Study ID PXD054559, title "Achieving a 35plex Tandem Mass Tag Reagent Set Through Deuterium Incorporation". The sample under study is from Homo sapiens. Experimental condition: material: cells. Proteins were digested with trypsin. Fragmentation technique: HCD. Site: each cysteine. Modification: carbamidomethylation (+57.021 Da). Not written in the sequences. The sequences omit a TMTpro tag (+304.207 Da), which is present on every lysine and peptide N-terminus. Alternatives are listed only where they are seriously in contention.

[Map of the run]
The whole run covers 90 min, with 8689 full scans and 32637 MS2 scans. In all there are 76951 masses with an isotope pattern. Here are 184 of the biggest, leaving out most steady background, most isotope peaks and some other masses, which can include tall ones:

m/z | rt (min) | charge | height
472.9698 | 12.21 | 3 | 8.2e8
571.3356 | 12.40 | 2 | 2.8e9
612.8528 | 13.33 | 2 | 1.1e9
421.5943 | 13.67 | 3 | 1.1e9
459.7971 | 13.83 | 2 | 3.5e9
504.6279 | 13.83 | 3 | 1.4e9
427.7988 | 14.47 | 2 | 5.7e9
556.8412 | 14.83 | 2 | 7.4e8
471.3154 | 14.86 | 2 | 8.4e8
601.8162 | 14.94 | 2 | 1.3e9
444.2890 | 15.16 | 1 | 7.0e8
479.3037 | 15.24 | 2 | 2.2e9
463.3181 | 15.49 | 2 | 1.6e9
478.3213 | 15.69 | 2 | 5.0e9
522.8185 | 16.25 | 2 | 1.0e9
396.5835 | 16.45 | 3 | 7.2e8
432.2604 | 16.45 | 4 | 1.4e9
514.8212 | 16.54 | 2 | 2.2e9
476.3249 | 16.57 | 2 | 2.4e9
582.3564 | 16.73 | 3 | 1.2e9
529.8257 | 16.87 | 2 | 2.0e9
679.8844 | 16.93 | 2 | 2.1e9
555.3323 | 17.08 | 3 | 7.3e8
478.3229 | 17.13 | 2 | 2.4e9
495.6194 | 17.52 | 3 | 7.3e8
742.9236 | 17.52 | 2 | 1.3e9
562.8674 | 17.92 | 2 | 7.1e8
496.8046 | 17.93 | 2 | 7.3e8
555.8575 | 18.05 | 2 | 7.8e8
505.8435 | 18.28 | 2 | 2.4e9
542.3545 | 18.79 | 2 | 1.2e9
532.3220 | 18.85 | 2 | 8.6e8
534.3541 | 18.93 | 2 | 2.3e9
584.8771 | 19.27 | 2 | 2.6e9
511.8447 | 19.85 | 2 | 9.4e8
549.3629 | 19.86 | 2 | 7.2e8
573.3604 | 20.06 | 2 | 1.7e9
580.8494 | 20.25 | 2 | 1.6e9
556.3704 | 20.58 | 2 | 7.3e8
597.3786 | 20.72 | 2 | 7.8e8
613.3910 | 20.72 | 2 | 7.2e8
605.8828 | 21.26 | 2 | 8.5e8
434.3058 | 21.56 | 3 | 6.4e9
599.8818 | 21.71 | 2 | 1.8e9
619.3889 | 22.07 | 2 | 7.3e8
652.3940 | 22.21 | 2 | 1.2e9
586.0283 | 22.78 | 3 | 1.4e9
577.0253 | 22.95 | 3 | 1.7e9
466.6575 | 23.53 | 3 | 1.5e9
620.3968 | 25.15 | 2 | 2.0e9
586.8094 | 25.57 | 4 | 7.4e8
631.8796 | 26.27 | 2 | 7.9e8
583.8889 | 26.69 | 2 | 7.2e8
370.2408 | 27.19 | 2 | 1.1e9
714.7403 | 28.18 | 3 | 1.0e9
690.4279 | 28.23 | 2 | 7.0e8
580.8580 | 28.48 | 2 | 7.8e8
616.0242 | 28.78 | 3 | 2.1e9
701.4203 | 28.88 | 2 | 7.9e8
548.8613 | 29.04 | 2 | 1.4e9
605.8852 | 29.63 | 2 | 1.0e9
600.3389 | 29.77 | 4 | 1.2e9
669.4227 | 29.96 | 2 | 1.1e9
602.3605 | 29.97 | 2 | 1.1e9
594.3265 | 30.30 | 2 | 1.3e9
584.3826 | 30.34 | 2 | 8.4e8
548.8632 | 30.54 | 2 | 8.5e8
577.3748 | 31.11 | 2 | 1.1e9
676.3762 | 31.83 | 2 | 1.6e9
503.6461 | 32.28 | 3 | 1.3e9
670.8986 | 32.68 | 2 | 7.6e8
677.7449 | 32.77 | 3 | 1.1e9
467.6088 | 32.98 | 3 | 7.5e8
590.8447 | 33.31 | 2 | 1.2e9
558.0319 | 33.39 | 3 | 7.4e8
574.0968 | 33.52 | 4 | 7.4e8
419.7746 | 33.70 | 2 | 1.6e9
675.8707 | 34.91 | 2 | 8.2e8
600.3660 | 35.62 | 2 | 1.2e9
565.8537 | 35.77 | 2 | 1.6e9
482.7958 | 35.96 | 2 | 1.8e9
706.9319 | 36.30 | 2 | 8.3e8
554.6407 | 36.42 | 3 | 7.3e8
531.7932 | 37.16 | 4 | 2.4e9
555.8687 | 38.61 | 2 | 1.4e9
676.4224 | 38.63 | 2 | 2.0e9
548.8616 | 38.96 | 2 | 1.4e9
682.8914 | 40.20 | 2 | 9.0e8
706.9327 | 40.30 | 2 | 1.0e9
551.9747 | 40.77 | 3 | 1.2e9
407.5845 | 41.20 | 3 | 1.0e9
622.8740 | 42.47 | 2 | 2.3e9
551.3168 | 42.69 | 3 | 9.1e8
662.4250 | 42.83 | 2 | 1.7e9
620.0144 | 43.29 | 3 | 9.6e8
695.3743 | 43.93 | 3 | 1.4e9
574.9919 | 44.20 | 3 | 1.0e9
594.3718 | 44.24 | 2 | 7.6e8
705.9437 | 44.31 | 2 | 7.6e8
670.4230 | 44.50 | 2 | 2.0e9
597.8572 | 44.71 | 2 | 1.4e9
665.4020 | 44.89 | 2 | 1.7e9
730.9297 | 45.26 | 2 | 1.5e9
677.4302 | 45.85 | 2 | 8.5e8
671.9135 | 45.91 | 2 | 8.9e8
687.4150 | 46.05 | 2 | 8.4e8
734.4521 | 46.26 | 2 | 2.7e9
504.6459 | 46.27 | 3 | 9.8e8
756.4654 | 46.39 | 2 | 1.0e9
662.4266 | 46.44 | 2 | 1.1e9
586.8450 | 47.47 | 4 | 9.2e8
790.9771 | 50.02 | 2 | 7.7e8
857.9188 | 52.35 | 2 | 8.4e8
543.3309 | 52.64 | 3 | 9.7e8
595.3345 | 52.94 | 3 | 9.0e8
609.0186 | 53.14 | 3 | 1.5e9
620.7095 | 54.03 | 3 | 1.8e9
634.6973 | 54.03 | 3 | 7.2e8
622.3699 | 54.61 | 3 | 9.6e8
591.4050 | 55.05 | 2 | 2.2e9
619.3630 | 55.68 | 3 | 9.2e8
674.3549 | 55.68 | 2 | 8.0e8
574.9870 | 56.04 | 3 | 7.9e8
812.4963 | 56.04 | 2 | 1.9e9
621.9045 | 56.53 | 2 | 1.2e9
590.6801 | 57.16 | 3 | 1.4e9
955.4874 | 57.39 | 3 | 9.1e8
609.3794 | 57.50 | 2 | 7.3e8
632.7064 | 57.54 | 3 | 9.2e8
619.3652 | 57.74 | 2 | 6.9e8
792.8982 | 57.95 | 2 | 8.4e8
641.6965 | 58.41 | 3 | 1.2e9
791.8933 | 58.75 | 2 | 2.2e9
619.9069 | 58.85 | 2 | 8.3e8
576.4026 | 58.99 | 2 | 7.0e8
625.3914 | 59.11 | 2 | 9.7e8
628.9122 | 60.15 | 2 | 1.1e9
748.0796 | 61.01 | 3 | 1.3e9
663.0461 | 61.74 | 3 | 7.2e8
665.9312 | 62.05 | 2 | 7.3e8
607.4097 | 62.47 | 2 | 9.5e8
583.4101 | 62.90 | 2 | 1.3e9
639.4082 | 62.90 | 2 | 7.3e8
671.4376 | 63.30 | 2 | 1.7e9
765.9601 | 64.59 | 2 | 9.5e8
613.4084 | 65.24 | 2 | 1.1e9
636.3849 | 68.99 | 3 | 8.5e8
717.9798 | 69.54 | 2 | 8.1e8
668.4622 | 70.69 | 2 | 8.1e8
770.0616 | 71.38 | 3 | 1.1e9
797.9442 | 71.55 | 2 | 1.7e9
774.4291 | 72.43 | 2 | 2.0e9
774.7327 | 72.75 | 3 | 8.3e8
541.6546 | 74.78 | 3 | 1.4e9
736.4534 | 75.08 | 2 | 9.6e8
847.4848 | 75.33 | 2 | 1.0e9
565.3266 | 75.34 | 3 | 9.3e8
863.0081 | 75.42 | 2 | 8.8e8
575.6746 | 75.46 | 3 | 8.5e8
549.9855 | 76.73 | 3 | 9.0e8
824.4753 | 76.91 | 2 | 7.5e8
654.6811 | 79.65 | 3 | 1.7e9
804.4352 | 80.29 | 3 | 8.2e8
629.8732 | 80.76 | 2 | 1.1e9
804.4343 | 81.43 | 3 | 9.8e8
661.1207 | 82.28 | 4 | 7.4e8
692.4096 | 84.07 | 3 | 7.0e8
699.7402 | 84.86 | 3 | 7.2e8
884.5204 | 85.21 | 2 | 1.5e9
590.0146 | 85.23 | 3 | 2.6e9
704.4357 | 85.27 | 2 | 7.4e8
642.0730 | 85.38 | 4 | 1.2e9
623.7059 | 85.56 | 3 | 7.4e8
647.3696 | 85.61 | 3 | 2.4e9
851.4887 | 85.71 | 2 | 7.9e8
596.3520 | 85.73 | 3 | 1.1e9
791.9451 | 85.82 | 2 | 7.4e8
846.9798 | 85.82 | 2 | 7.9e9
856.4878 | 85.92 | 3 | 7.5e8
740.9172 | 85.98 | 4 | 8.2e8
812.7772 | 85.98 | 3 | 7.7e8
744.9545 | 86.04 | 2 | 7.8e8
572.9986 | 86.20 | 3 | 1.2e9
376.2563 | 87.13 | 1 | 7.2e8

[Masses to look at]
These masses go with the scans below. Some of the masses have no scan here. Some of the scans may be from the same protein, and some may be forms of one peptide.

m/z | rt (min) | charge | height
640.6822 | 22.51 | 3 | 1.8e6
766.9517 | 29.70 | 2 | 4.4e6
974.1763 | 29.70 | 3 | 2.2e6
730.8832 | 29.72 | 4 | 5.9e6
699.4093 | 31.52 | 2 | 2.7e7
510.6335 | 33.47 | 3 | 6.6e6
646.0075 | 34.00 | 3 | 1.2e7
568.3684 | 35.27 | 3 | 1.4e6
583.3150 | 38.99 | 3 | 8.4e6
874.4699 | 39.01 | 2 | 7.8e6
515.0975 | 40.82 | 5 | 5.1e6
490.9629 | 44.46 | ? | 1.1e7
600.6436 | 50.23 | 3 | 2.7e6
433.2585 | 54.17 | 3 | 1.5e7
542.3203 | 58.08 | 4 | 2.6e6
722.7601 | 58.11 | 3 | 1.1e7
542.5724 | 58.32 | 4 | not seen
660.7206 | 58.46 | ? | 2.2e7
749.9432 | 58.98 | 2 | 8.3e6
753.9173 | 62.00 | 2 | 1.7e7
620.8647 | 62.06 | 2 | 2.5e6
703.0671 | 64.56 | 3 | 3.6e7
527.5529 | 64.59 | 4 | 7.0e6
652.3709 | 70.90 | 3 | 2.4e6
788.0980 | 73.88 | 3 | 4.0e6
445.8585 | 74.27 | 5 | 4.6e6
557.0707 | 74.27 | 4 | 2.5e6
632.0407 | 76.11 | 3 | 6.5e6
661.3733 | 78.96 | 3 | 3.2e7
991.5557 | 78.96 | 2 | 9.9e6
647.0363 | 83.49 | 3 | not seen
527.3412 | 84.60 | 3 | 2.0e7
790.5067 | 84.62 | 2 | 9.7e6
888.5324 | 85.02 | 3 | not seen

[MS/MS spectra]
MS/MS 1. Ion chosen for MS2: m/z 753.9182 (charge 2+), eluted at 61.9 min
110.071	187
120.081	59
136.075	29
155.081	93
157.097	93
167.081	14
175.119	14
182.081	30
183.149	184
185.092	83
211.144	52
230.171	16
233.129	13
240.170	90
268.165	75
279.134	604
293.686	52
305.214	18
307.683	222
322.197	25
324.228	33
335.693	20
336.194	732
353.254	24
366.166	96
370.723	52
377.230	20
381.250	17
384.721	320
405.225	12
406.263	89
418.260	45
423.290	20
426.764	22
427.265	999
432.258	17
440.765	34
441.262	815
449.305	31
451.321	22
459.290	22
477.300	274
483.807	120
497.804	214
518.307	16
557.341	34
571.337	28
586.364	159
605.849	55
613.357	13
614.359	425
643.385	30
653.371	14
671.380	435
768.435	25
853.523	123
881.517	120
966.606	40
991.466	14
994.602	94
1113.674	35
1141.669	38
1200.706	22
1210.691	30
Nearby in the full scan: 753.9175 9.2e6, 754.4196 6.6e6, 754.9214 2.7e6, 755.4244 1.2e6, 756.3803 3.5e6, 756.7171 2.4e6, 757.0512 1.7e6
Candidate: TAHGPILFSPY
Posterior probability: 99%
Also possible: nothing close
Fragment ions: {"Imm-H": 110.071, "Imm-F": 120.081, "Imm-Y": 136.075, "int. GP": 155.081, "int. SP-CO": 157.097, "int. SP-H2O": 167.081, "y1": 182.081, "int. PI-CO": 183.149, "int. SP": 185.092, "int. PI": 211.144, "int. GPI": 268.165, "y2": 279.134, "intact tag": 305.214, "int. PIL": 324.228, "y3": 366.166, "int. GPIL": 381.250, "b5²⁺": 384.721, "int. HGPI": 405.225, "b1": 406.263, "b6-H2O²⁺": 432.258, "b6²⁺": 441.262, "a2": 449.305, "b2-H2O": 459.290, "b2": 477.300, "b7²⁺": 497.804, "b8²⁺": 571.337, "a3": 586.364, "b9-H2O²⁺": 605.849, "b3": 614.359, "a4": 643.385, "b4-H2O": 653.371, "b4": 671.380, "b5": 768.435, "a6": 853.523, "b6": 881.517, "a7": 966.606, "b7": 994.602, "a8": 1113.674, "b8": 1141.669, "b9-H2O": 1210.691}

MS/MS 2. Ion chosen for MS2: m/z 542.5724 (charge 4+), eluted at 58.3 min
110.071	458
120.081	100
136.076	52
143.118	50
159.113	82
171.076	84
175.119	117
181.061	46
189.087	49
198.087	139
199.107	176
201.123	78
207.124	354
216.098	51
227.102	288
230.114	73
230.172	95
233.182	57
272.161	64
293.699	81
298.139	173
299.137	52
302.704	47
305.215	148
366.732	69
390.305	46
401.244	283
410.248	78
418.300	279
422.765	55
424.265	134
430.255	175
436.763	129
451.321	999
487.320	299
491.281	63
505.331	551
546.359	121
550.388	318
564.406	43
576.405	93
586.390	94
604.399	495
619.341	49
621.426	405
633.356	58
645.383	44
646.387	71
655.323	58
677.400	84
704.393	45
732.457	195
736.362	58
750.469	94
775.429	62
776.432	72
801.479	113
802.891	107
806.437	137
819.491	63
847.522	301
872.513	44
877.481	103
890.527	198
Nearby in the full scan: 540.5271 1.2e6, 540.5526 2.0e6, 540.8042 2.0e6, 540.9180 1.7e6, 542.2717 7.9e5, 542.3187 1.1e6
Candidate: LSVQSAISTQPEAVK at M+1
Posterior probability: 99%
Also possible: nothing close
Fragment ions: {"int. ST-H2O": 171.076, "int. ST": 189.087, "int. QS-H2O": 198.087, "int. PE-CO": 199.107, "int. IS": 201.123, "int. QS": 216.098, "int. PE": 227.102, "int. TQ": 230.114, "int. SAI": 272.161, "int. PEA": 298.139, "y3-NH3²⁺": 302.704, "intact tag": 305.215, "y4-H2O²⁺": 366.732, "a1": 390.305, "b1": 418.300, "y5²⁺": 424.265, "y1": 451.321, "b2-H2O": 487.320, "b2": 505.331, "y2": 550.388, "a3": 576.405, "b3-H2O": 586.390, "b3": 604.399, "y3": 621.426, "b4": 732.457, "y4": 750.469, "b5-H2O": 801.479, "b5": 819.491, "y5": 847.522, "b6-H2O": 872.513, "b6": 890.527}

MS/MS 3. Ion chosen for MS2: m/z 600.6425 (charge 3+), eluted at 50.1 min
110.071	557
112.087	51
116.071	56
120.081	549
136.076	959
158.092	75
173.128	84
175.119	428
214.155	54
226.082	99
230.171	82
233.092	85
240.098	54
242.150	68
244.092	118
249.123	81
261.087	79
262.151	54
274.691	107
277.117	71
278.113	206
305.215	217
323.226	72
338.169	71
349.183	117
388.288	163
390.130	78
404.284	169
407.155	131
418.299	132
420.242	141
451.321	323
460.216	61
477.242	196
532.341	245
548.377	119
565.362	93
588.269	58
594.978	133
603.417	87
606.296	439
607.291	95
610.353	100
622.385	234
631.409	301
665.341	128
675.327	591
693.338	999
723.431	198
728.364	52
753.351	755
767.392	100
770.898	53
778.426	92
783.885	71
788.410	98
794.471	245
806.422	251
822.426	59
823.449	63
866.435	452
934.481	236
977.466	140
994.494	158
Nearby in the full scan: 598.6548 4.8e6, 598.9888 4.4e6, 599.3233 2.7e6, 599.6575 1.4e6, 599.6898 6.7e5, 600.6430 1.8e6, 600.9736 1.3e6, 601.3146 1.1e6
Candidate: DGESLQLFEQSSR
Posterior probability: 99%
Also possible: nothing close
Fragment ions: {"Imm-R-NH3": 112.087, "Imm-F": 120.081, "y1-NH3": 158.092, "y1": 175.119, "int. LQ-CO": 214.155, "int. LQ": 242.150, "int. FE-CO": 249.123, "y2": 262.151, "int. FE": 277.117, "intact tag": 305.215, "y3": 349.183, "b1": 420.242, "y4-NH3": 460.216, "y4": 477.242, "y5-H2O": 588.269, "a4": 665.341, "b4-H2O": 675.327, "b4": 693.338, "y6": 753.351, "a5": 778.426, "b5-H2O": 788.410, "b5": 806.422, "y7": 866.435, "b6": 934.481, "y8-NH3": 977.466, "y8": 994.494}

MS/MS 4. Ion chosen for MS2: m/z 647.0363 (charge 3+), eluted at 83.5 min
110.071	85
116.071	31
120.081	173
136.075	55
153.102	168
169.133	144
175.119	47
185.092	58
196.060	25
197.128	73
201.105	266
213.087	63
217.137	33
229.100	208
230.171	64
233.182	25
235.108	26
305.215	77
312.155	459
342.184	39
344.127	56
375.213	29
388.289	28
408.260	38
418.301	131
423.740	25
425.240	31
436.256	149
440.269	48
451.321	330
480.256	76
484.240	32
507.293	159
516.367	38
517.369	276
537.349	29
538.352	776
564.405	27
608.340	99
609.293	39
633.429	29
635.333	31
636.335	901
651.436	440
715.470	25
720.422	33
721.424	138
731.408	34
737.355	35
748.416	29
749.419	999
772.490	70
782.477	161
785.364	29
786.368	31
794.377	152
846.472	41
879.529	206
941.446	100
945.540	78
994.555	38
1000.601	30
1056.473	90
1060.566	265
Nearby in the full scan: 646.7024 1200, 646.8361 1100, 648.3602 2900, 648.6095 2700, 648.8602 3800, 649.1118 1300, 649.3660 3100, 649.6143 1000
Candidate: MAELPVDPMLSK
Posterior probability: 99%
Also possible: nothing close
Fragment ions: {"int. PV-CO": 169.133, "int. DP-CO": 185.092, "int. PV": 197.128, "int. PM-CO": 201.105, "int. DP": 213.087, "int. PM": 229.100, "intact tag": 305.215, "int. PVD": 312.155, "int. PML": 342.184, "int. DPM": 344.127, "a1": 408.260, "int. LPVD": 425.240, "b1": 436.256, "y5²⁺": 440.269, "y1": 451.321, "b2": 507.293, "y2": 538.352, "a3": 608.340, "y3-H2O": 633.429, "b3": 636.335, "y3": 651.436, "a4": 721.424, "b4-H2O": 731.408, "b4": 749.419, "y4": 782.477, "b5": 846.472, "y5": 879.529, "b6": 945.540, "y6": 994.555, "b7": 1060.566}

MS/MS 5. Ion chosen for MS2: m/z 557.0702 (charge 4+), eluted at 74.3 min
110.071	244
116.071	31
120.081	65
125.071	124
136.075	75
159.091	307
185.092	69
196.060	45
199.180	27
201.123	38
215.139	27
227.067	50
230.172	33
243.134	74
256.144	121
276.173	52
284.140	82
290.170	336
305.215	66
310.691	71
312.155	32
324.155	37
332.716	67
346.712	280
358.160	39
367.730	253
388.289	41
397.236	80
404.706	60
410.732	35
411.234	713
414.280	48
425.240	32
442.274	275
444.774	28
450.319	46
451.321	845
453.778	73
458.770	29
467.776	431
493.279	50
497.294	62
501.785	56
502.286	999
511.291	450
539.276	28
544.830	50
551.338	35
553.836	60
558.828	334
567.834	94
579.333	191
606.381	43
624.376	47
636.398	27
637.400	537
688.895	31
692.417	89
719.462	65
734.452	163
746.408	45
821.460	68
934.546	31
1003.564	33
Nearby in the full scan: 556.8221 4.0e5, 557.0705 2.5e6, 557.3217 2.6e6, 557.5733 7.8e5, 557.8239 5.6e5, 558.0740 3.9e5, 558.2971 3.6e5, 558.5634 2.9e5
Candidate: HHLELSLLEDPWK
Posterior probability: 99%
Also possible: nothing close
Fragment ions: {"Imm-H": 110.071, "Imm-W": 159.091, "int. LS": 201.123, "int. LE-CO": 215.139, "int. LE": 243.134, "int. PW-CO": 256.144, "int. PW": 284.140, "b2²⁺": 290.170, "intact tag": 305.215, "y2-NH3²⁺": 310.691, "b3²⁺": 346.712, "int. LED": 358.160, "y3²⁺": 367.730, "b4²⁺": 411.234, "a1": 414.280, "y4²⁺": 425.240, "b1": 442.274, "y1": 451.321, "b5-H2O²⁺": 458.770, "b5²⁺": 467.776, "int. HLEL": 493.279, "b6-H2O²⁺": 502.286, "b6²⁺": 511.291, "a2": 551.338, "b7-H2O²⁺": 558.828, "b7²⁺": 567.834, "b2": 579.333, "b8²⁺": 624.376, "y2": 637.400, "b9²⁺": 688.895, "b3": 692.417, "y3": 734.452, "b10²⁺": 746.408, "b4": 821.460, "b5": 934.546, "b6-H2O": 1003.564}

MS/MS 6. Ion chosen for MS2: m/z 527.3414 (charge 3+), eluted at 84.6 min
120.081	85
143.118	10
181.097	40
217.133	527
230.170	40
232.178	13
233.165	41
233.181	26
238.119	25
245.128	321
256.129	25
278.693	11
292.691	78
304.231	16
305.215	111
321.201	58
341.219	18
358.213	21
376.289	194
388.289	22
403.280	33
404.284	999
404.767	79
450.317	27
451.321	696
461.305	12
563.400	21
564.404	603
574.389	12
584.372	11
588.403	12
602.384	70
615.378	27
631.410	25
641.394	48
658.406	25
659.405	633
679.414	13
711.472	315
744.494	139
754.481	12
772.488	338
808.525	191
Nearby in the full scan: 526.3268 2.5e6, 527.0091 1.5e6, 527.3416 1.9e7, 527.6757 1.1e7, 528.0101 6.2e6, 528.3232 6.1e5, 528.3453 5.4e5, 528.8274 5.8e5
Candidate: VPTGLPFIK
Posterior probability: 99%
Also possible: nothing close
Fragment ions: {"Imm-F": 120.081, "int. PF-CO": 217.133, "int. PTG-H2O": 238.119, "int. PF": 245.128, "int. PTG": 256.129, "intact tag": 305.215, "int. LPF": 358.213, "a1": 376.289, "b1": 404.284, "y4²⁺": 404.767, "y1": 451.321, "y5²⁺": 461.305, "y2": 564.404, "a3": 574.389, "b3-H2O": 584.372, "b3": 602.384, "a4": 631.410, "b4-H2O": 641.394, "b4": 659.405, "y3": 711.472, "a5": 744.494, "b5-H2O": 754.481, "b5": 772.488, "y4": 808.525}

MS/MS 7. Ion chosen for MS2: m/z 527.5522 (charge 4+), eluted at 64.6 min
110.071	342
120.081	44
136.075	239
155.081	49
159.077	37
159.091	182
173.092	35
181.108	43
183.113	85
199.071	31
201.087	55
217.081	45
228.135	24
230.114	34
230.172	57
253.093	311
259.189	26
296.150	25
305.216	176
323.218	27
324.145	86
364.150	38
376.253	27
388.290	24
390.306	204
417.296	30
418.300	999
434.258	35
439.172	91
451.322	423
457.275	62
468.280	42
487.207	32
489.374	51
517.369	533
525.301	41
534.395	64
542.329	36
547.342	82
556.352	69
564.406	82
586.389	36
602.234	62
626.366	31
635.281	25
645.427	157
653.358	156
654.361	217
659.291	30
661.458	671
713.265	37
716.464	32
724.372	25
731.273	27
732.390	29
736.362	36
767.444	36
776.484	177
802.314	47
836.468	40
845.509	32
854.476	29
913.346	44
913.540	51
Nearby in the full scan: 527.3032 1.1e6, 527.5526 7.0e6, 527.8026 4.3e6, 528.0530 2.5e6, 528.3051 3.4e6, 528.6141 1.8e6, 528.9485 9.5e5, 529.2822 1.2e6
Candidate: LVQAEYWHDPIK
Posterior probability: 99%
Also possible: nothing close
Fragment ions: {"Imm-H": 110.071, "Imm-Y": 136.075, "Imm-W": 159.091, "int. AE-CO": 173.092, "int. AE": 201.087, "int. VQ": 228.135, "int. HD": 253.093, "int. WH-CO": 296.150, "intact tag": 305.216, "int. WH": 324.145, "int. AEY": 364.150, "a1": 390.306, "b1": 418.300, "int. WHD": 439.172, "y1": 451.322, "y5²⁺": 457.275, "int. YWH": 487.207, "a2": 489.374, "b2": 517.369, "y2": 564.406, "int. YWHD": 602.234, "b3": 645.427, "y3": 661.458, "b4": 716.464, "y4": 776.484, "b5": 845.509, "y5": 913.540}

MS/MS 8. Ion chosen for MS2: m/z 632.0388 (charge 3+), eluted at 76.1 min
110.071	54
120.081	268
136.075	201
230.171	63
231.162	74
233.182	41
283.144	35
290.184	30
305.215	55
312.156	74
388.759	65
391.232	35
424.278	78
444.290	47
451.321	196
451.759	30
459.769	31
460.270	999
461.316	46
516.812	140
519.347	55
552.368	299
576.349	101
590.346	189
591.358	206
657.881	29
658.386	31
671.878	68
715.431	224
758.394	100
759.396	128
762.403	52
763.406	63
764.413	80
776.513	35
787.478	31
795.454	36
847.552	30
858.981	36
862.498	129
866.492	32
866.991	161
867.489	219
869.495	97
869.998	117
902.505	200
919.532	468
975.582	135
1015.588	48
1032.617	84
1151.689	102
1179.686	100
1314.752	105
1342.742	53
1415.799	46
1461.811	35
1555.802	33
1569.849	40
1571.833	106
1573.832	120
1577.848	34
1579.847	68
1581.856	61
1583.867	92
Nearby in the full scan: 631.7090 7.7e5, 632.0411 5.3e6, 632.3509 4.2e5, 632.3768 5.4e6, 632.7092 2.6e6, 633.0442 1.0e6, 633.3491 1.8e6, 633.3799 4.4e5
Candidate: RFPVDIFYTK
Posterior probability: 99%
Also possible: nothing close
Fragment ions: {"Imm-F": 120.081, "Imm-Y": 136.075, "b1²⁺": 231.162, "intact tag": 305.215, "int. PVD": 312.156, "y1": 451.321, "b5-NH3²⁺": 451.759, "b5²⁺": 460.270, "b1": 461.316, "b6²⁺": 516.812, "y2": 552.368, "b7²⁺": 590.346, "b2-NH3": 591.358, "b8²⁺": 671.878, "y3": 715.431, "b4-NH3": 787.478, "y4": 862.498, "b5-NH3": 902.505, "b5": 919.532, "y5": 975.582, "b6-NH3": 1015.588, "b6": 1032.617, "a7": 1151.689, "b7": 1179.686, "a8": 1314.752, "b8": 1342.742, "y9-H2O": 1415.799}

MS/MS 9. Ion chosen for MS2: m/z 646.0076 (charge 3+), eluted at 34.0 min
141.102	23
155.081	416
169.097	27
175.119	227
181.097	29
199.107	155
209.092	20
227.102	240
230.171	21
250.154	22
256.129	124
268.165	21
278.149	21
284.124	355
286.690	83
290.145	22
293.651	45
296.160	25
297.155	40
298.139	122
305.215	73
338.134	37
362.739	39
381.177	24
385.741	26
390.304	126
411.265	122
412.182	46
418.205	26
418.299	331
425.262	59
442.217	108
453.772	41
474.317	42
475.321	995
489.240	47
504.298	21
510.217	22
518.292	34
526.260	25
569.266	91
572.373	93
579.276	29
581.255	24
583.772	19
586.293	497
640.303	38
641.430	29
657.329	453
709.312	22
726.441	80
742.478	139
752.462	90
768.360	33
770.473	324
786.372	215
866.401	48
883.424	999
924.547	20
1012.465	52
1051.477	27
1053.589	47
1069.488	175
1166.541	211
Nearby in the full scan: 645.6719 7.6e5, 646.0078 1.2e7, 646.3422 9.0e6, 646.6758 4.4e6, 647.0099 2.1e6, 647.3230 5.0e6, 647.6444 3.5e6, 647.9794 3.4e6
Candidate: LGPPTPGEPEAPAQDR
Posterior probability: 99%
Also possible: nothing close
Fragment ions: {"int. AP-CO": 141.102, "int. GP": 155.081, "int. AP": 169.097, "y1": 175.119, "int. PT-H2O": 181.097, "int. PT": 199.107, "int. EP-H2O": 209.092, "int. EP": 227.102, "int. TPG": 256.129, "int. PPT-H2O": 278.149, "int. PGE": 284.124, "y2": 290.145, "y5²⁺": 293.651, "int. PPT": 296.160, "int. PAQ": 297.155, "int. PEA": 298.139, "intact tag": 305.215, "int. PGEP": 381.177, "a1": 390.304, "int. PAQD": 412.182, "y3": 418.205, "b1": 418.299, "y8²⁺": 442.217, "b2": 475.321, "y4": 489.240, "int. PGEPE": 510.217, "y5-NH3": 569.266, "b3": 572.373, "int. PPTPGE": 579.276, "int. PGEPEA": 581.255, "y11²⁺": 583.772, "y5": 586.293, "y6-NH3": 640.303, "y6": 657.329, "a5": 742.478, "b5-H2O": 752.462, "y7-H2O": 768.360, "b5": 770.473, "y7": 786.372, "y8-NH3": 866.401, "y8": 883.424, "b7": 924.547, "y9": 1012.465, "y10-H2O": 1051.477, "b8": 1053.589, "y10": 1069.488, "y11": 1166.541}

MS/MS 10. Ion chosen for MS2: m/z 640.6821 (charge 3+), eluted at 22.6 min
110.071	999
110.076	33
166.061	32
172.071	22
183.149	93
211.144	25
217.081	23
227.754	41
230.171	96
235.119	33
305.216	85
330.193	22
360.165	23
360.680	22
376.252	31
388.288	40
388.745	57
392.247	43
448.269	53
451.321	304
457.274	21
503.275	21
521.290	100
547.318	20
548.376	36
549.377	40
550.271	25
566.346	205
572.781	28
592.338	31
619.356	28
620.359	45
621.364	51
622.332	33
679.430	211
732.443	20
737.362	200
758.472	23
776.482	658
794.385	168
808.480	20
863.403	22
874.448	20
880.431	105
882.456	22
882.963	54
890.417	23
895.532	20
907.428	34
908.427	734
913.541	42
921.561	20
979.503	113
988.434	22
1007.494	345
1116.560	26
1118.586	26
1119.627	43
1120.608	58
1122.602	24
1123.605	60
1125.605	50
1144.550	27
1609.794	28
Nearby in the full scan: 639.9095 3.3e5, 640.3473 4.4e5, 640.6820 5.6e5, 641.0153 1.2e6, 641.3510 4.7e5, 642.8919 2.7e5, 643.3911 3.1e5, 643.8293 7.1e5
Candidate: SETDGNVHPLDK
Posterior probability: 99%
Also possible: nothing close
Fragment ions: {"Imm-H": 110.071, "int. GN": 172.071, "int. PL-CO": 183.149, "int. PL": 211.144, "int. TD": 217.081, "int. HP": 235.119, "intact tag": 305.216, "y4²⁺": 388.745, "b1": 392.247, "y5-H2O²⁺": 448.269, "y1": 451.321, "y5²⁺": 457.274, "b2-H2O": 503.275, "b2": 521.290, "y2": 566.346, "b8²⁺": 572.781, "y8²⁺": 592.338, "b3": 622.332, "y3": 679.430, "b4": 737.362, "y4-H2O": 758.472, "y4": 776.482, "b5": 794.385, "a6": 880.431, "b6-H2O": 890.417, "y5-H2O": 895.532, "b6": 908.427, "y5": 913.541, "a7": 979.503, "b7": 1007.494, "a8": 1116.560, "b8": 1144.550}

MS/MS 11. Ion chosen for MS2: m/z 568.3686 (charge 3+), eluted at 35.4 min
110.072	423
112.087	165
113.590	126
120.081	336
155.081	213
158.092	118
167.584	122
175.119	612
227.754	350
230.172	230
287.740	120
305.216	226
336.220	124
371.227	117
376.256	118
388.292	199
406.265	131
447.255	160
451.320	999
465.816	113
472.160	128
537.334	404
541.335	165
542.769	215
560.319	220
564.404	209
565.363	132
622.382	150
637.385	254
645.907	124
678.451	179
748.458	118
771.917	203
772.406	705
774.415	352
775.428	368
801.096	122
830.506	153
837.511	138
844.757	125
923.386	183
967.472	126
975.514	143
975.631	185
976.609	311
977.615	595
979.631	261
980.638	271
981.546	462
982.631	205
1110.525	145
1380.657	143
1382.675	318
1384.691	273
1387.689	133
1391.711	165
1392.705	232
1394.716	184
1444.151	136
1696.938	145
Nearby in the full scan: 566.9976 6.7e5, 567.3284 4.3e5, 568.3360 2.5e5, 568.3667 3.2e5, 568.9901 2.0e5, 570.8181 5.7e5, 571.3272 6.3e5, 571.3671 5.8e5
Candidate: unidentified

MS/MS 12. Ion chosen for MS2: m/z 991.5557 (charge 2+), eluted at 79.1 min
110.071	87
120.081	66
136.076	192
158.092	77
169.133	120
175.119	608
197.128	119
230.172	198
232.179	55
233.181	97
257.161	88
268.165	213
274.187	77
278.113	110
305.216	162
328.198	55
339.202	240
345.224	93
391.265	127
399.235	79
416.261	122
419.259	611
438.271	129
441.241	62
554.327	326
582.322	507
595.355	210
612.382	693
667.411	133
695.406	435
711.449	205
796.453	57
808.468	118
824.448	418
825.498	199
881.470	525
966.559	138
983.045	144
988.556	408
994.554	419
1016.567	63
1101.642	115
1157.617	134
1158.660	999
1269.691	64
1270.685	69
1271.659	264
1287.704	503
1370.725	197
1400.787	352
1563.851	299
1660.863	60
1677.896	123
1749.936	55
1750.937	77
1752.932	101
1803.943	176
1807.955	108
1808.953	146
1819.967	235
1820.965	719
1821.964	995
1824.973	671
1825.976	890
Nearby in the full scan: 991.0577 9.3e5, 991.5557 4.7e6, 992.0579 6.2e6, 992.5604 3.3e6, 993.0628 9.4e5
Candidate: NYLEGIYNVPVAAVR
Posterior probability: 99%
Also possible: nothing close
Fragment ions: {"Imm-Y": 136.076, "y1-NH3": 158.092, "int. VP-CO": 169.133, "y1": 175.119, "int. VP": 197.128, "y2-NH3": 257.161, "int. PVA": 268.165, "y2": 274.187, "int. YN": 278.113, "intact tag": 305.216, "y3-NH3": 328.198, "int. PVAA": 339.202, "y3": 345.224, "a1": 391.265, "y4-NH3": 399.235, "y4": 416.261, "b1": 419.259, "int. PVAAV": 438.271, "a2": 554.327, "b2": 582.322, "y6-NH3": 595.355, "y6": 612.382, "a3": 667.411, "b3": 695.406, "y7": 711.449, "a4": 796.453, "y8-NH3": 808.468, "b4": 824.448, "y8": 825.498, "b5": 881.470, "a6": 966.559, "precursor-NH3²⁺": 983.045, "y9": 988.556, "b6": 994.554, "y10": 1101.642, "b7": 1157.617, "y11": 1158.660, "y12-H2O": 1269.691, "y12-NH3": 1270.685, "b8": 1271.659, "y12": 1287.704, "b9": 1370.725, "y13": 1400.787, "y14": 1563.851}

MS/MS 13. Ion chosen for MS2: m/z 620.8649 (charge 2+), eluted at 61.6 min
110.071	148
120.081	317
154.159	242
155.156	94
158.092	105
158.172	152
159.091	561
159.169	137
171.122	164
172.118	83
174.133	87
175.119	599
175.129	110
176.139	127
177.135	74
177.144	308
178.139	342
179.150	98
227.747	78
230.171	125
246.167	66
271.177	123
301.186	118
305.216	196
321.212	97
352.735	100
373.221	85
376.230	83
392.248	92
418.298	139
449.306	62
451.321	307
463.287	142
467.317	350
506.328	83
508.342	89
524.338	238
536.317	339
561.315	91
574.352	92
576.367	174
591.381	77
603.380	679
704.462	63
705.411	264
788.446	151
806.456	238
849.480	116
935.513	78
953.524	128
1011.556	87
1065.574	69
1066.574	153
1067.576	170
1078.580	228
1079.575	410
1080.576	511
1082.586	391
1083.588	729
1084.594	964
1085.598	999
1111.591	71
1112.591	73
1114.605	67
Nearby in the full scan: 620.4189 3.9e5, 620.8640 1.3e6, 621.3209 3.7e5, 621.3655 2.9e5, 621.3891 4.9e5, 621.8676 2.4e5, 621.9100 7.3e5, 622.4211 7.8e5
Candidate: SALETFLR
Posterior probability: 99%
Also possible: nothing close
Fragment ions: {"Imm-F": 120.081, "y1-NH3": 158.092, "y1": 175.119, "y2-NH3": 271.177, "intact tag": 305.216, "b1": 392.248, "b2": 463.287, "y4": 536.317, "b3": 576.367, "b4": 705.411, "b5-H2O": 788.446, "b5": 806.456, "y7": 849.480, "b6-H2O": 935.513, "b6": 953.524}

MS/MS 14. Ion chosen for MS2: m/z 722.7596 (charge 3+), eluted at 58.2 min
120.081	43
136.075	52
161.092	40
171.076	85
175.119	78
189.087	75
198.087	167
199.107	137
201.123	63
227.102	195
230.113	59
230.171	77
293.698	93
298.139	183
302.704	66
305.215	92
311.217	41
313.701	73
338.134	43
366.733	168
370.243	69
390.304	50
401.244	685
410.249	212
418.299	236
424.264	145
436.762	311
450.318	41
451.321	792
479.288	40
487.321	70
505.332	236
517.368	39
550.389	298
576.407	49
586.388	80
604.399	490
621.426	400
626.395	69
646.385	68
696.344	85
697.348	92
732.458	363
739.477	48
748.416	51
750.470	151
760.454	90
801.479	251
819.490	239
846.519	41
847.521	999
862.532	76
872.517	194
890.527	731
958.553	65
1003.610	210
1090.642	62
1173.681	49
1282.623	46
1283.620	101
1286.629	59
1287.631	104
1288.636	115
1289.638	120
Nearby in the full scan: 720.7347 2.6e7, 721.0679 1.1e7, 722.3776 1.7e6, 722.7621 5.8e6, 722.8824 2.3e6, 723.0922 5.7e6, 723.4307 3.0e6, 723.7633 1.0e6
Candidate: LSVQSAISTQPEAVK
Posterior probability: 99%
Also possible: nothing close
Fragment ions: {"int. ST-CO": 161.092, "int. ST-H2O": 171.076, "int. ST": 189.087, "int. PE-CO": 199.107, "int. IS": 201.123, "int. PE": 227.102, "int. TQ": 230.113, "int. PEA": 298.139, "y3-NH3²⁺": 302.704, "intact tag": 305.215, "y3²⁺": 311.217, "y4-H2O²⁺": 366.733, "a1": 390.304, "b1": 418.299, "y5²⁺": 424.264, "y1": 451.321, "y6-H2O²⁺": 479.288, "b2-H2O": 487.321, "b2": 505.332, "y2": 550.389, "a3": 576.407, "b3-H2O": 586.388, "b3": 604.399, "y3": 621.426, "b4": 732.458, "y4": 750.470, "b5-H2O": 801.479, "b5": 819.490, "y5": 847.521, "a6": 862.532, "b6-H2O": 872.517, "b6": 890.527, "y6-NH3": 958.553, "b7": 1003.610, "b8": 1090.642, "b9-H2O": 1173.681}

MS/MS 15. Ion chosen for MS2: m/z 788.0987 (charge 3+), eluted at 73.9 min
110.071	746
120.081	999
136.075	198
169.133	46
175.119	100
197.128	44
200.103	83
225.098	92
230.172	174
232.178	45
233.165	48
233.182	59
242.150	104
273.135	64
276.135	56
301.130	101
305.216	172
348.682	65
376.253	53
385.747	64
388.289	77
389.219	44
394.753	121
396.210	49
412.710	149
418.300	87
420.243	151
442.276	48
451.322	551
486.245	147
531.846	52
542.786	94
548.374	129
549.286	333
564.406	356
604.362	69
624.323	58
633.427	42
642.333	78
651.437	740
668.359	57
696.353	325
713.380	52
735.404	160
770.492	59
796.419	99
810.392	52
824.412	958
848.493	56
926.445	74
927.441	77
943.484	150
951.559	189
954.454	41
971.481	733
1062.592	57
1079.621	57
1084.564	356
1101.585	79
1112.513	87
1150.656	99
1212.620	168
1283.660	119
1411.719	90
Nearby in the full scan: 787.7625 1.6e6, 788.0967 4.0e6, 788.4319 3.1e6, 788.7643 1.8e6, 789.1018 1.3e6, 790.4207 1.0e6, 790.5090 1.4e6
Candidate: DEFQFLQAQYHSLK
Posterior probability: 99%
Also possible: nothing close
Fragment ions: {"Imm-H": 110.071, "Imm-F": 120.081, "Imm-Y": 136.075, "int. QA": 200.103, "int. HS": 225.098, "int. LQ": 242.150, "int. YH-CO": 273.135, "int. FQ": 276.135, "int. YH": 301.130, "intact tag": 305.216, "y4-H2O²⁺": 385.747, "int. QFL": 389.219, "y4²⁺": 394.753, "b1": 420.243, "y1": 451.322, "b2": 549.286, "y2": 564.406, "y3-H2O": 633.427, "y3": 651.437, "a3": 668.359, "b3": 696.353, "y4-H2O": 770.492, "a4": 796.419, "b4": 824.412, "a5": 943.484, "y5": 951.559, "b5-NH3": 954.454, "b5": 971.481, "y6-NH3": 1062.592, "y6": 1079.621, "b6": 1084.564, "y7": 1150.656, "b7": 1212.620, "b8": 1283.660, "b9": 1411.719}
Likely interfering peptide: LEGMLSQSVSSQYNMAGVR (3+), giving y1 175.119, b3 604.362, b4 735.404, y7 810.392, b5 848.493, y10 1112.513

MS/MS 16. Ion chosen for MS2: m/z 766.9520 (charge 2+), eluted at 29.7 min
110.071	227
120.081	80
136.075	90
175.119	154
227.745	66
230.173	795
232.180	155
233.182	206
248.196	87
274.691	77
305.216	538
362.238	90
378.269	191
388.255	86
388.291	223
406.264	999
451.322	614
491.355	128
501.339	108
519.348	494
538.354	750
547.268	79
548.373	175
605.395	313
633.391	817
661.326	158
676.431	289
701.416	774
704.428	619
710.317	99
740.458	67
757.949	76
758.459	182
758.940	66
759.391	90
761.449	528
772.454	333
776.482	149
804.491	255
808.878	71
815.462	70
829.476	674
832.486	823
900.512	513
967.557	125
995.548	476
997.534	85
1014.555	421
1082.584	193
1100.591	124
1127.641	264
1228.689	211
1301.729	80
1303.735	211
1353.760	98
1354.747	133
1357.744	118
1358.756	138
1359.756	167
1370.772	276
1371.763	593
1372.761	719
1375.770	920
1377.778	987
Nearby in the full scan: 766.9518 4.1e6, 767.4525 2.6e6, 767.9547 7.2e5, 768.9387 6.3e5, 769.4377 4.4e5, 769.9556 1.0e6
Candidate: TLNAGAYSK
Posterior probability: 99%
Also possible: nothing close
Fragment ions: {"Imm-Y": 136.075, "intact tag": 305.216, "a1": 378.269, "b1": 406.264, "y1": 451.322, "a2": 491.355, "b2-H2O": 501.339, "b2": 519.348, "y2": 538.354, "a3": 605.395, "b3": 633.391, "a4": 676.431, "y3": 701.416, "b4": 704.428, "precursor-H2O²⁺": 757.949, "b5": 761.449, "y4": 772.454, "a6": 804.491, "b6-NH3": 815.462, "y5": 829.476, "b6": 832.486, "y6": 900.512, "a7": 967.557, "b7": 995.548, "y7-NH3": 997.534, "y7": 1014.555, "b8": 1082.584, "y8": 1127.641}

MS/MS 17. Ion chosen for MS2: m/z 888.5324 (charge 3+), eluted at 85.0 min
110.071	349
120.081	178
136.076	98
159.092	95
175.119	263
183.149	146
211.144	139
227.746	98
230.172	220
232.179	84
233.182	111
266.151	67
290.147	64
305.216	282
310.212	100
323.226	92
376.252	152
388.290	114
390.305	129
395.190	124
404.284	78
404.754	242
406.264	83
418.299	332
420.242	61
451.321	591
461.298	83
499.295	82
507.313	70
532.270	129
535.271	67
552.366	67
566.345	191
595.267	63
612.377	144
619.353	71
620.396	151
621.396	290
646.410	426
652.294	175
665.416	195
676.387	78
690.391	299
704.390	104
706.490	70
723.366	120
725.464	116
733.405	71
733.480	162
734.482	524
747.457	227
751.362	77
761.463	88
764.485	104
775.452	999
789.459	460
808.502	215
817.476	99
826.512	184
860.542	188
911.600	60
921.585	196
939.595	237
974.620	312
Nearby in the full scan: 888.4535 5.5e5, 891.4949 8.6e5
Candidate: GHLLTIPPAEAEGVPLVVDK
Posterior probability: 90%
Also possible: nothing close
Fragment ions: {"Imm-H": 110.071, "int. PPA": 266.151, "intact tag": 305.216, "int. VPL": 310.212, "int. PPAE": 395.190, "b5-H2O²⁺": 404.754, "y1": 451.321, "b6-H2O²⁺": 461.298, "b2": 499.295, "y2": 566.345, "b3": 612.377, "y3": 665.416, "b4": 725.464, "y4-NH3": 747.457, "y4": 764.485, "b5-H2O": 808.502, "b5": 826.512, "y5-NH3": 860.542, "a6": 911.600, "b6-H2O": 921.585, "b6": 939.595, "y6": 974.620}

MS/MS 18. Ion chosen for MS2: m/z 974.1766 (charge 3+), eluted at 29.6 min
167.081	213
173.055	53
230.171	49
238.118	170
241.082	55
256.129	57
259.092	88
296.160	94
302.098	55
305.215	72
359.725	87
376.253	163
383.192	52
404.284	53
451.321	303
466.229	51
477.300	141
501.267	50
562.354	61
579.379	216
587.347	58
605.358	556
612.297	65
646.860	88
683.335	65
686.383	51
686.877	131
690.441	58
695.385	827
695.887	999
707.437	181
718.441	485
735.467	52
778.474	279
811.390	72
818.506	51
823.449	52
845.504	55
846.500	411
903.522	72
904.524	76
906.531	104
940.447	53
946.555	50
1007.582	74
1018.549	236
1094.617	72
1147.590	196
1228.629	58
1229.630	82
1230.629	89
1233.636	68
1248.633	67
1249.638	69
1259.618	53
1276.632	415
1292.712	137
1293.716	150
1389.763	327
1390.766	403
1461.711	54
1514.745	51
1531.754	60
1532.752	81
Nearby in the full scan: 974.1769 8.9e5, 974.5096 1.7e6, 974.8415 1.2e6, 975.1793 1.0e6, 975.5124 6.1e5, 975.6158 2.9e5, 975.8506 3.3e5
Candidate: ATQLQGDEEPSAPPTSTQAQQK
Posterior probability: 99%
Also possible: nothing close
Fragment ions: {"int. GD": 173.055, "int. PSA-H2O": 238.118, "int. EE-H2O": 241.082, "int. PSA": 256.129, "int. EE": 259.092, "int. PPT": 296.160, "int. GDE": 302.098, "intact tag": 305.215, "b1": 376.253, "int. PPTS": 383.192, "y1": 451.321, "b2": 477.300, "y2-NH3": 562.354, "y2": 579.379, "b3-H2O": 587.347, "b3": 605.358, "int. PPTSTQ": 612.297, "y9²⁺": 646.860, "y10-H2O²⁺": 686.383, "y10-NH3²⁺": 686.877, "y10²⁺": 695.385, "y10²⁺ 13C": 695.887, "y3": 707.437, "b4": 718.441, "y4": 778.474, "a5": 818.506, "b5": 846.500, "b6": 903.522, "b6 13C": 904.524, "y5": 906.531, "y6": 1007.582, "b7": 1018.549, "y7": 1094.617, "b8": 1147.590, "a9": 1248.633, "a9 13C": 1249.638, "b9-NH3": 1259.618, "b9": 1276.632, "y9": 1292.712, "y9 13C": 1293.716, "y10": 1389.763, "y10 13C": 1390.766, "b12": 1531.754, "b12 13C": 1532.752}

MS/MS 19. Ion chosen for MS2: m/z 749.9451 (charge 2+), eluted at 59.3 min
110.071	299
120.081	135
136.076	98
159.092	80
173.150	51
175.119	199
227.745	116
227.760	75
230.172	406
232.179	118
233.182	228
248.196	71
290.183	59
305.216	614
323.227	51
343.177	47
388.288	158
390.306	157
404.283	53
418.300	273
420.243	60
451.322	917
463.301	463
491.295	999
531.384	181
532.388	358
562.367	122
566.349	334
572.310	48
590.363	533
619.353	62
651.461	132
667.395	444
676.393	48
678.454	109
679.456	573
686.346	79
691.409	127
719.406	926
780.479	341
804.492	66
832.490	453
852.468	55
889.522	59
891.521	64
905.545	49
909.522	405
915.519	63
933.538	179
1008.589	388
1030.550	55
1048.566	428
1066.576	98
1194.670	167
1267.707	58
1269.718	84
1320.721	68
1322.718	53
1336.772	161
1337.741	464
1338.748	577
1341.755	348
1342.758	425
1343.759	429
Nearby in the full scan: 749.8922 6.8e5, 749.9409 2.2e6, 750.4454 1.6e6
Candidate: WVELTDK
Posterior probability: 99%
Also possible: nothing close
Fragment ions: {"Imm-W": 159.092, "intact tag": 305.216, "y1": 451.322, "a1": 463.301, "b1": 491.295, "a2": 562.367, "y2": 566.349, "b2": 590.363, "y3": 667.395, "a3": 691.409, "b3": 719.406, "y4": 780.479, "a4": 804.492, "b4": 832.490, "a5": 905.545, "y5": 909.522, "b5-H2O": 915.519, "b5": 933.538, "y6": 1008.589, "b6-H2O": 1030.550, "b6": 1048.566}

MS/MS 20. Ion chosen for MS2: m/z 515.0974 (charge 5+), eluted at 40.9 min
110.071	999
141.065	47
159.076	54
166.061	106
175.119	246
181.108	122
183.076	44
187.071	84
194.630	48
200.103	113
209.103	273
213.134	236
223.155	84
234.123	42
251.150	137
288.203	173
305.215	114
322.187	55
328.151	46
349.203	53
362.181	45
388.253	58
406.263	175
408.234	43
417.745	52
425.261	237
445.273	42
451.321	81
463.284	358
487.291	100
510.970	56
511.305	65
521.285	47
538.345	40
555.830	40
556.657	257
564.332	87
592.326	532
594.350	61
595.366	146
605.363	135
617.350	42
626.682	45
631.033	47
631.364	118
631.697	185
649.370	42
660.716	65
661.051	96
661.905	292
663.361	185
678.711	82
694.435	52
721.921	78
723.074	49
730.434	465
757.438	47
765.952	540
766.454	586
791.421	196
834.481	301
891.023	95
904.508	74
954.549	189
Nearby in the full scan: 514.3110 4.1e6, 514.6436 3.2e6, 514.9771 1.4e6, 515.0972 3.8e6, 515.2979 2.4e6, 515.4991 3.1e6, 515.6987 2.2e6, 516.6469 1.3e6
Candidate: TGEAQIHAHLVRPYVGIHLR
Posterior probability: 99%
Also possible: nothing close
Fragment ions: {"Imm-H": 110.071, "int. GE-CO": 159.076, "y1": 175.119, "int. HA-CO": 181.108, "int. GE": 187.071, "int. AQ": 200.103, "int. HA": 209.103, "y3²⁺": 213.134, "int. IH-CO": 223.155, "int. IH": 251.150, "y2": 288.203, "intact tag": 305.215, "int. IHA": 322.187, "b1": 406.263, "y3-NH3": 408.234, "y3": 425.261, "b2-H2O": 445.273, "b2": 463.284, "y12³⁺": 487.291, "y13³⁺": 510.970, "y13³⁺ 13C": 511.305, "b7²⁺": 521.285, "y4": 538.345, "y9²⁺": 555.830, "y14³⁺": 556.657, "a3": 564.332, "b3": 592.326, "y15³⁺": 594.350, "y5": 595.366, "y10²⁺": 605.363, "b14³⁺": 626.682, "y17³⁺": 660.716, "y17³⁺ 13C": 661.051, "y11²⁺": 661.905, "b4": 663.361, "b16³⁺": 678.711, "y6": 694.435, "y12-NH3²⁺": 721.921, "y12²⁺": 730.434, "y13-NH3²⁺": 757.438, "y13²⁺": 765.952, "y13²⁺ 13C": 766.454, "b5": 791.421, "y14²⁺": 834.481, "y15²⁺": 891.023, "b6": 904.508, "y8": 954.549}

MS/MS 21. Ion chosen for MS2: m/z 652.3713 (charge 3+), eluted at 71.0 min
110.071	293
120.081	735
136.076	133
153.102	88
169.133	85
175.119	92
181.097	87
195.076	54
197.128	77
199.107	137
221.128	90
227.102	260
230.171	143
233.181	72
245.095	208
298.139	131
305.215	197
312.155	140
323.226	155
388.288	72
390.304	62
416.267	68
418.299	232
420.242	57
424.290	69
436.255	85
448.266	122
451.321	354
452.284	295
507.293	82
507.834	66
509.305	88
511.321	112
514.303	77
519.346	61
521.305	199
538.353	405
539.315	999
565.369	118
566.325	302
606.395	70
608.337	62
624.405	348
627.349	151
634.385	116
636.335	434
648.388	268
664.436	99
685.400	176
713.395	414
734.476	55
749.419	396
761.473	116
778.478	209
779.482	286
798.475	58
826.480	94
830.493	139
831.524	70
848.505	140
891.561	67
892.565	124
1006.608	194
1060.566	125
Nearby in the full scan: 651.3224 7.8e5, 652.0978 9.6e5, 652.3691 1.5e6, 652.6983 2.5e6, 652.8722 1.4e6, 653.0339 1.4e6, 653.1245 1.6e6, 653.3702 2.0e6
Compared with scan 4, the neutral mass is about 16.01 Da heavier. Shared peaks include that scan's b1, b2, b3, b4, b7, y1 and y2. Shifted by that mass, divided by the ion's charge: scan 4's y4 to 798.475, y5²⁺ to 448.266.
Candidate: MAELPVDPM[Oxidation]LSK
Posterior probability: 90%
Also possible: nothing close
Fragment ions: {"intact tag": 305.215, "y5-CH4SO²⁺": 416.267, "b1": 436.255, "y5²⁺": 448.266, "y1": 451.321, "b2": 507.293, "y2": 538.353, "a3": 608.337, "b3": 636.335, "y4-CH4SO": 734.476, "b4": 749.419, "y4": 798.475, "y5-CH4SO": 831.524, "b7": 1060.566}

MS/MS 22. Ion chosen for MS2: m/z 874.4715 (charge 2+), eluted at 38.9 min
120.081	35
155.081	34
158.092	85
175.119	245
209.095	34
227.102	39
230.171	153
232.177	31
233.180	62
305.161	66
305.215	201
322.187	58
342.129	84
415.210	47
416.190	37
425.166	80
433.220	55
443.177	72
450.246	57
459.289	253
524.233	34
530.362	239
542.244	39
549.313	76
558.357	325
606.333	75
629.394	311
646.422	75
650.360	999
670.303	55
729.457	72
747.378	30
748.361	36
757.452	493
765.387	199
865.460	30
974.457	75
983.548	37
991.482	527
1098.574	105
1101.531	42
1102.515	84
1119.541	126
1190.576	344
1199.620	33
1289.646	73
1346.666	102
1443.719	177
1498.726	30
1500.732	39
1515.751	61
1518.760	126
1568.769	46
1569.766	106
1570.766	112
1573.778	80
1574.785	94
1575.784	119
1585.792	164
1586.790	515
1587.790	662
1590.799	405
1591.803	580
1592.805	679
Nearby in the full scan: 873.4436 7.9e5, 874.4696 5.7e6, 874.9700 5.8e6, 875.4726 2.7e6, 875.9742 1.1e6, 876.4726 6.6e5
Candidate: PGVAQPEDTVQFR
Posterior probability: 99%
Also possible: nothing close
Fragment ions: {"Imm-F": 120.081, "y1-NH3": 158.092, "y1": 175.119, "int. PE": 227.102, "y2-NH3": 305.161, "intact tag": 305.215, "y2": 322.187, "int. PED": 342.129, "y3-NH3": 433.220, "int. PEDT": 443.177, "y3": 450.246, "b2": 459.289, "a3": 530.362, "int. PEDTV": 542.244, "y4": 549.313, "b3": 558.357, "b4": 629.394, "y5": 650.360, "int. PEDTVQ": 670.303, "a5": 729.457, "y6-H2O": 747.378, "y6-NH3": 748.361, "b5": 757.452, "y6": 765.387, "precursor-H2O²⁺": 865.460, "y8-NH3": 974.457, "b7": 983.548, "y8": 991.482, "b8": 1098.574, "y9-H2O": 1101.531, "y9-NH3": 1102.515, "y9": 1119.541, "y10": 1190.576, "b9": 1199.620, "y11": 1289.646, "y12": 1346.666}

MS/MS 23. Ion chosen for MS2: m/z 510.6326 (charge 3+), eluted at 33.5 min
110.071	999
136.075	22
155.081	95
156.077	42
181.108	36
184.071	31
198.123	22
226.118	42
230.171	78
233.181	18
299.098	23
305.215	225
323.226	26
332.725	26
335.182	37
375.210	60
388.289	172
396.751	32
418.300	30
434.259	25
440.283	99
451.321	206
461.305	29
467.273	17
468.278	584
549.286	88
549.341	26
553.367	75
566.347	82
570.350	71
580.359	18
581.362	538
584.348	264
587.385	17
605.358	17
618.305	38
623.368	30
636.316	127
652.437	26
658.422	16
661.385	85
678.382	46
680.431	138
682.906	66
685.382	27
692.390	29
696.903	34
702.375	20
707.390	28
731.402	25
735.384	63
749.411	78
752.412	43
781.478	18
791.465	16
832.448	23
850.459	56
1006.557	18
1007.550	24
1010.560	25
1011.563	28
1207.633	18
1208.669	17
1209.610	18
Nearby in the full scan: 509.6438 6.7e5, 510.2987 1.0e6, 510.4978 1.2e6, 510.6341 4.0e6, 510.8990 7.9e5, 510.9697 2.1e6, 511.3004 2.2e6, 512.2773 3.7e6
Candidate: YIVTGS[Dehydrated]GDK
Posterior probability: 90%
Also possible: nothing close
Fragment ions: {"Imm-Y": 136.075, "int. GS[Dehydrated]G": 184.071, "int. GS[Dehydrated]GD": 299.098, "intact tag": 305.215, "y5²⁺": 375.210, "a1": 440.283, "y1": 451.321, "b1": 468.278, "a2": 553.367, "y2": 566.347, "b2": 581.362, "y3-H2O": 605.358, "y3": 623.368, "a3": 652.437, "b3": 680.431, "y4": 692.390, "y5-H2O": 731.402, "y5": 749.411, "b4": 781.478, "y6-H2O": 832.448, "y6": 850.459}

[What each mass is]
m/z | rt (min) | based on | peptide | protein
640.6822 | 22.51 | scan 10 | SETDGNVHPLDK | MACF1
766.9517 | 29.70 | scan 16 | TLNAGAYSK | PPT1
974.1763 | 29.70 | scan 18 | ATQLQGDEEPSAPPTSTQAQQK | DHX16
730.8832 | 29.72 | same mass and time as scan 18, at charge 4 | ATQLQGDEEPSAPPTSTQAQQK | DHX16
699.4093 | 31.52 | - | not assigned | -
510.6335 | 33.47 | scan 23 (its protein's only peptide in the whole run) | YIVTGS[Dehydrated]GDK | TLE3 (or a close relative) (rests on one peptide)
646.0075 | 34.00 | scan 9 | LGPPTPGEPEAPAQDR | ZNF385A
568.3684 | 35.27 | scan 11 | not assigned | -
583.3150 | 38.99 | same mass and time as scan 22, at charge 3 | PGVAQPEDTVQFR | MRPL23
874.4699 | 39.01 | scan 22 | PGVAQPEDTVQFR | MRPL23
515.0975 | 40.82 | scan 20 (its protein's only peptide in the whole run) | TGEAQIHAHLVRPYVGIHLR | POFUT1 (rests on one peptide)
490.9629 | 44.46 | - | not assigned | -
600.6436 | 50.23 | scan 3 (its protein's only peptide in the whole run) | DGESLQLFEQSSR | FARS2 (rests on one peptide)
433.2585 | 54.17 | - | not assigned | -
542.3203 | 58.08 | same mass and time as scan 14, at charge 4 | LSVQSAISTQPEAVK | MACF1
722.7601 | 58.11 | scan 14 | LSVQSAISTQPEAVK | MACF1
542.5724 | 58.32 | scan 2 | LSVQSAISTQPEAVK at M+1 | MACF1
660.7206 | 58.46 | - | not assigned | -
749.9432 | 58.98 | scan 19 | WVELTDK | MACF1
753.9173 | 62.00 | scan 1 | TAHGPILFSPY | ZNF385A
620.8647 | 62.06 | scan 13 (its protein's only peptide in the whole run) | SALETFLR | KMT5C (rests on one peptide)
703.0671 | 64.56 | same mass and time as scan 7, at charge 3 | LVQAEYWHDPIK | PPT1
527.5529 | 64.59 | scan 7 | LVQAEYWHDPIK | PPT1
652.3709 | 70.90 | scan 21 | MAELPVDPM[Oxidation]LSK | DHX16
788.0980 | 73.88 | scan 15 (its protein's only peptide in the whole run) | DEFQFLQAQYHSLK | TLE3 (rests on one peptide)
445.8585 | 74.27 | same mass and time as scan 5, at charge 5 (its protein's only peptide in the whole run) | HHLELSLLEDPWK | ERAL1 (rests on one peptide)
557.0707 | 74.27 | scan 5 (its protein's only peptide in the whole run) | HHLELSLLEDPWK | ERAL1 (rests on one peptide)
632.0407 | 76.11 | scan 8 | RFPVDIFYTK | DHX16
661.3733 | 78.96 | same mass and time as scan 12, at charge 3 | NYLEGIYNVPVAAVR | MRPL23
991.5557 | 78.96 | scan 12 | NYLEGIYNVPVAAVR | MRPL23
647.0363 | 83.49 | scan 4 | MAELPVDPMLSK | DHX16
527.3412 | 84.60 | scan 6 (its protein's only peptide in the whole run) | VPTGLPFIK | ICMT (rests on one peptide)
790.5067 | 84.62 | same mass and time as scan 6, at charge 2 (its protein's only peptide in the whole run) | VPTGLPFIK | ICMT (rests on one peptide)
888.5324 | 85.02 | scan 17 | GHLLTIPPAEAEGVPLVVDK | MACF1

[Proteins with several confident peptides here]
- Scans 1 and 9: 2 peptides of Zinc finger protein 385A (ZNF385A, Q96PM9). These scans cover residues 244-259 and 376-386 of its 386 residues.
- Scans 2, 10, 14, 17 and 19: 4 peptides of Microtubule-actin cross-linking factor 1, isoforms 1/2/3/4/5 (MACF1, Q9UPN3). These scans cover residues 2134-2153, 2220-2231, 4669-4675 and 4711-4725 of its 7388 residues.
- Scans 4, 8, 18 and 21: 3 peptides of Pre-mRNA-splicing factor ATP-dependent RNA helicase DHX16 (DHX16, O60231). These scans cover residues 368-389, 576-585 and 815-826 of its 1041 residues.
- Scans 7 and 16: 2 peptides of Palmitoyl-protein thioesterase 1 (PPT1, P50897). These scans cover residues 166-174 and 180-191 of its 306 residues.
- Scans 12 and 22: 2 peptides of Large ribosomal subunit protein uL23m (MRPL23, Q16540). These scans cover residues 31-43 and 55-69 of its 153 residues.
- Scans 15 and 23: 2 peptides of Transducin-like enhancer protein 3 (TLE3, Q04726). These scans cover residues 31-44 and 755-763 of its 772 residues. 1 of the peptides could also come from a close relative.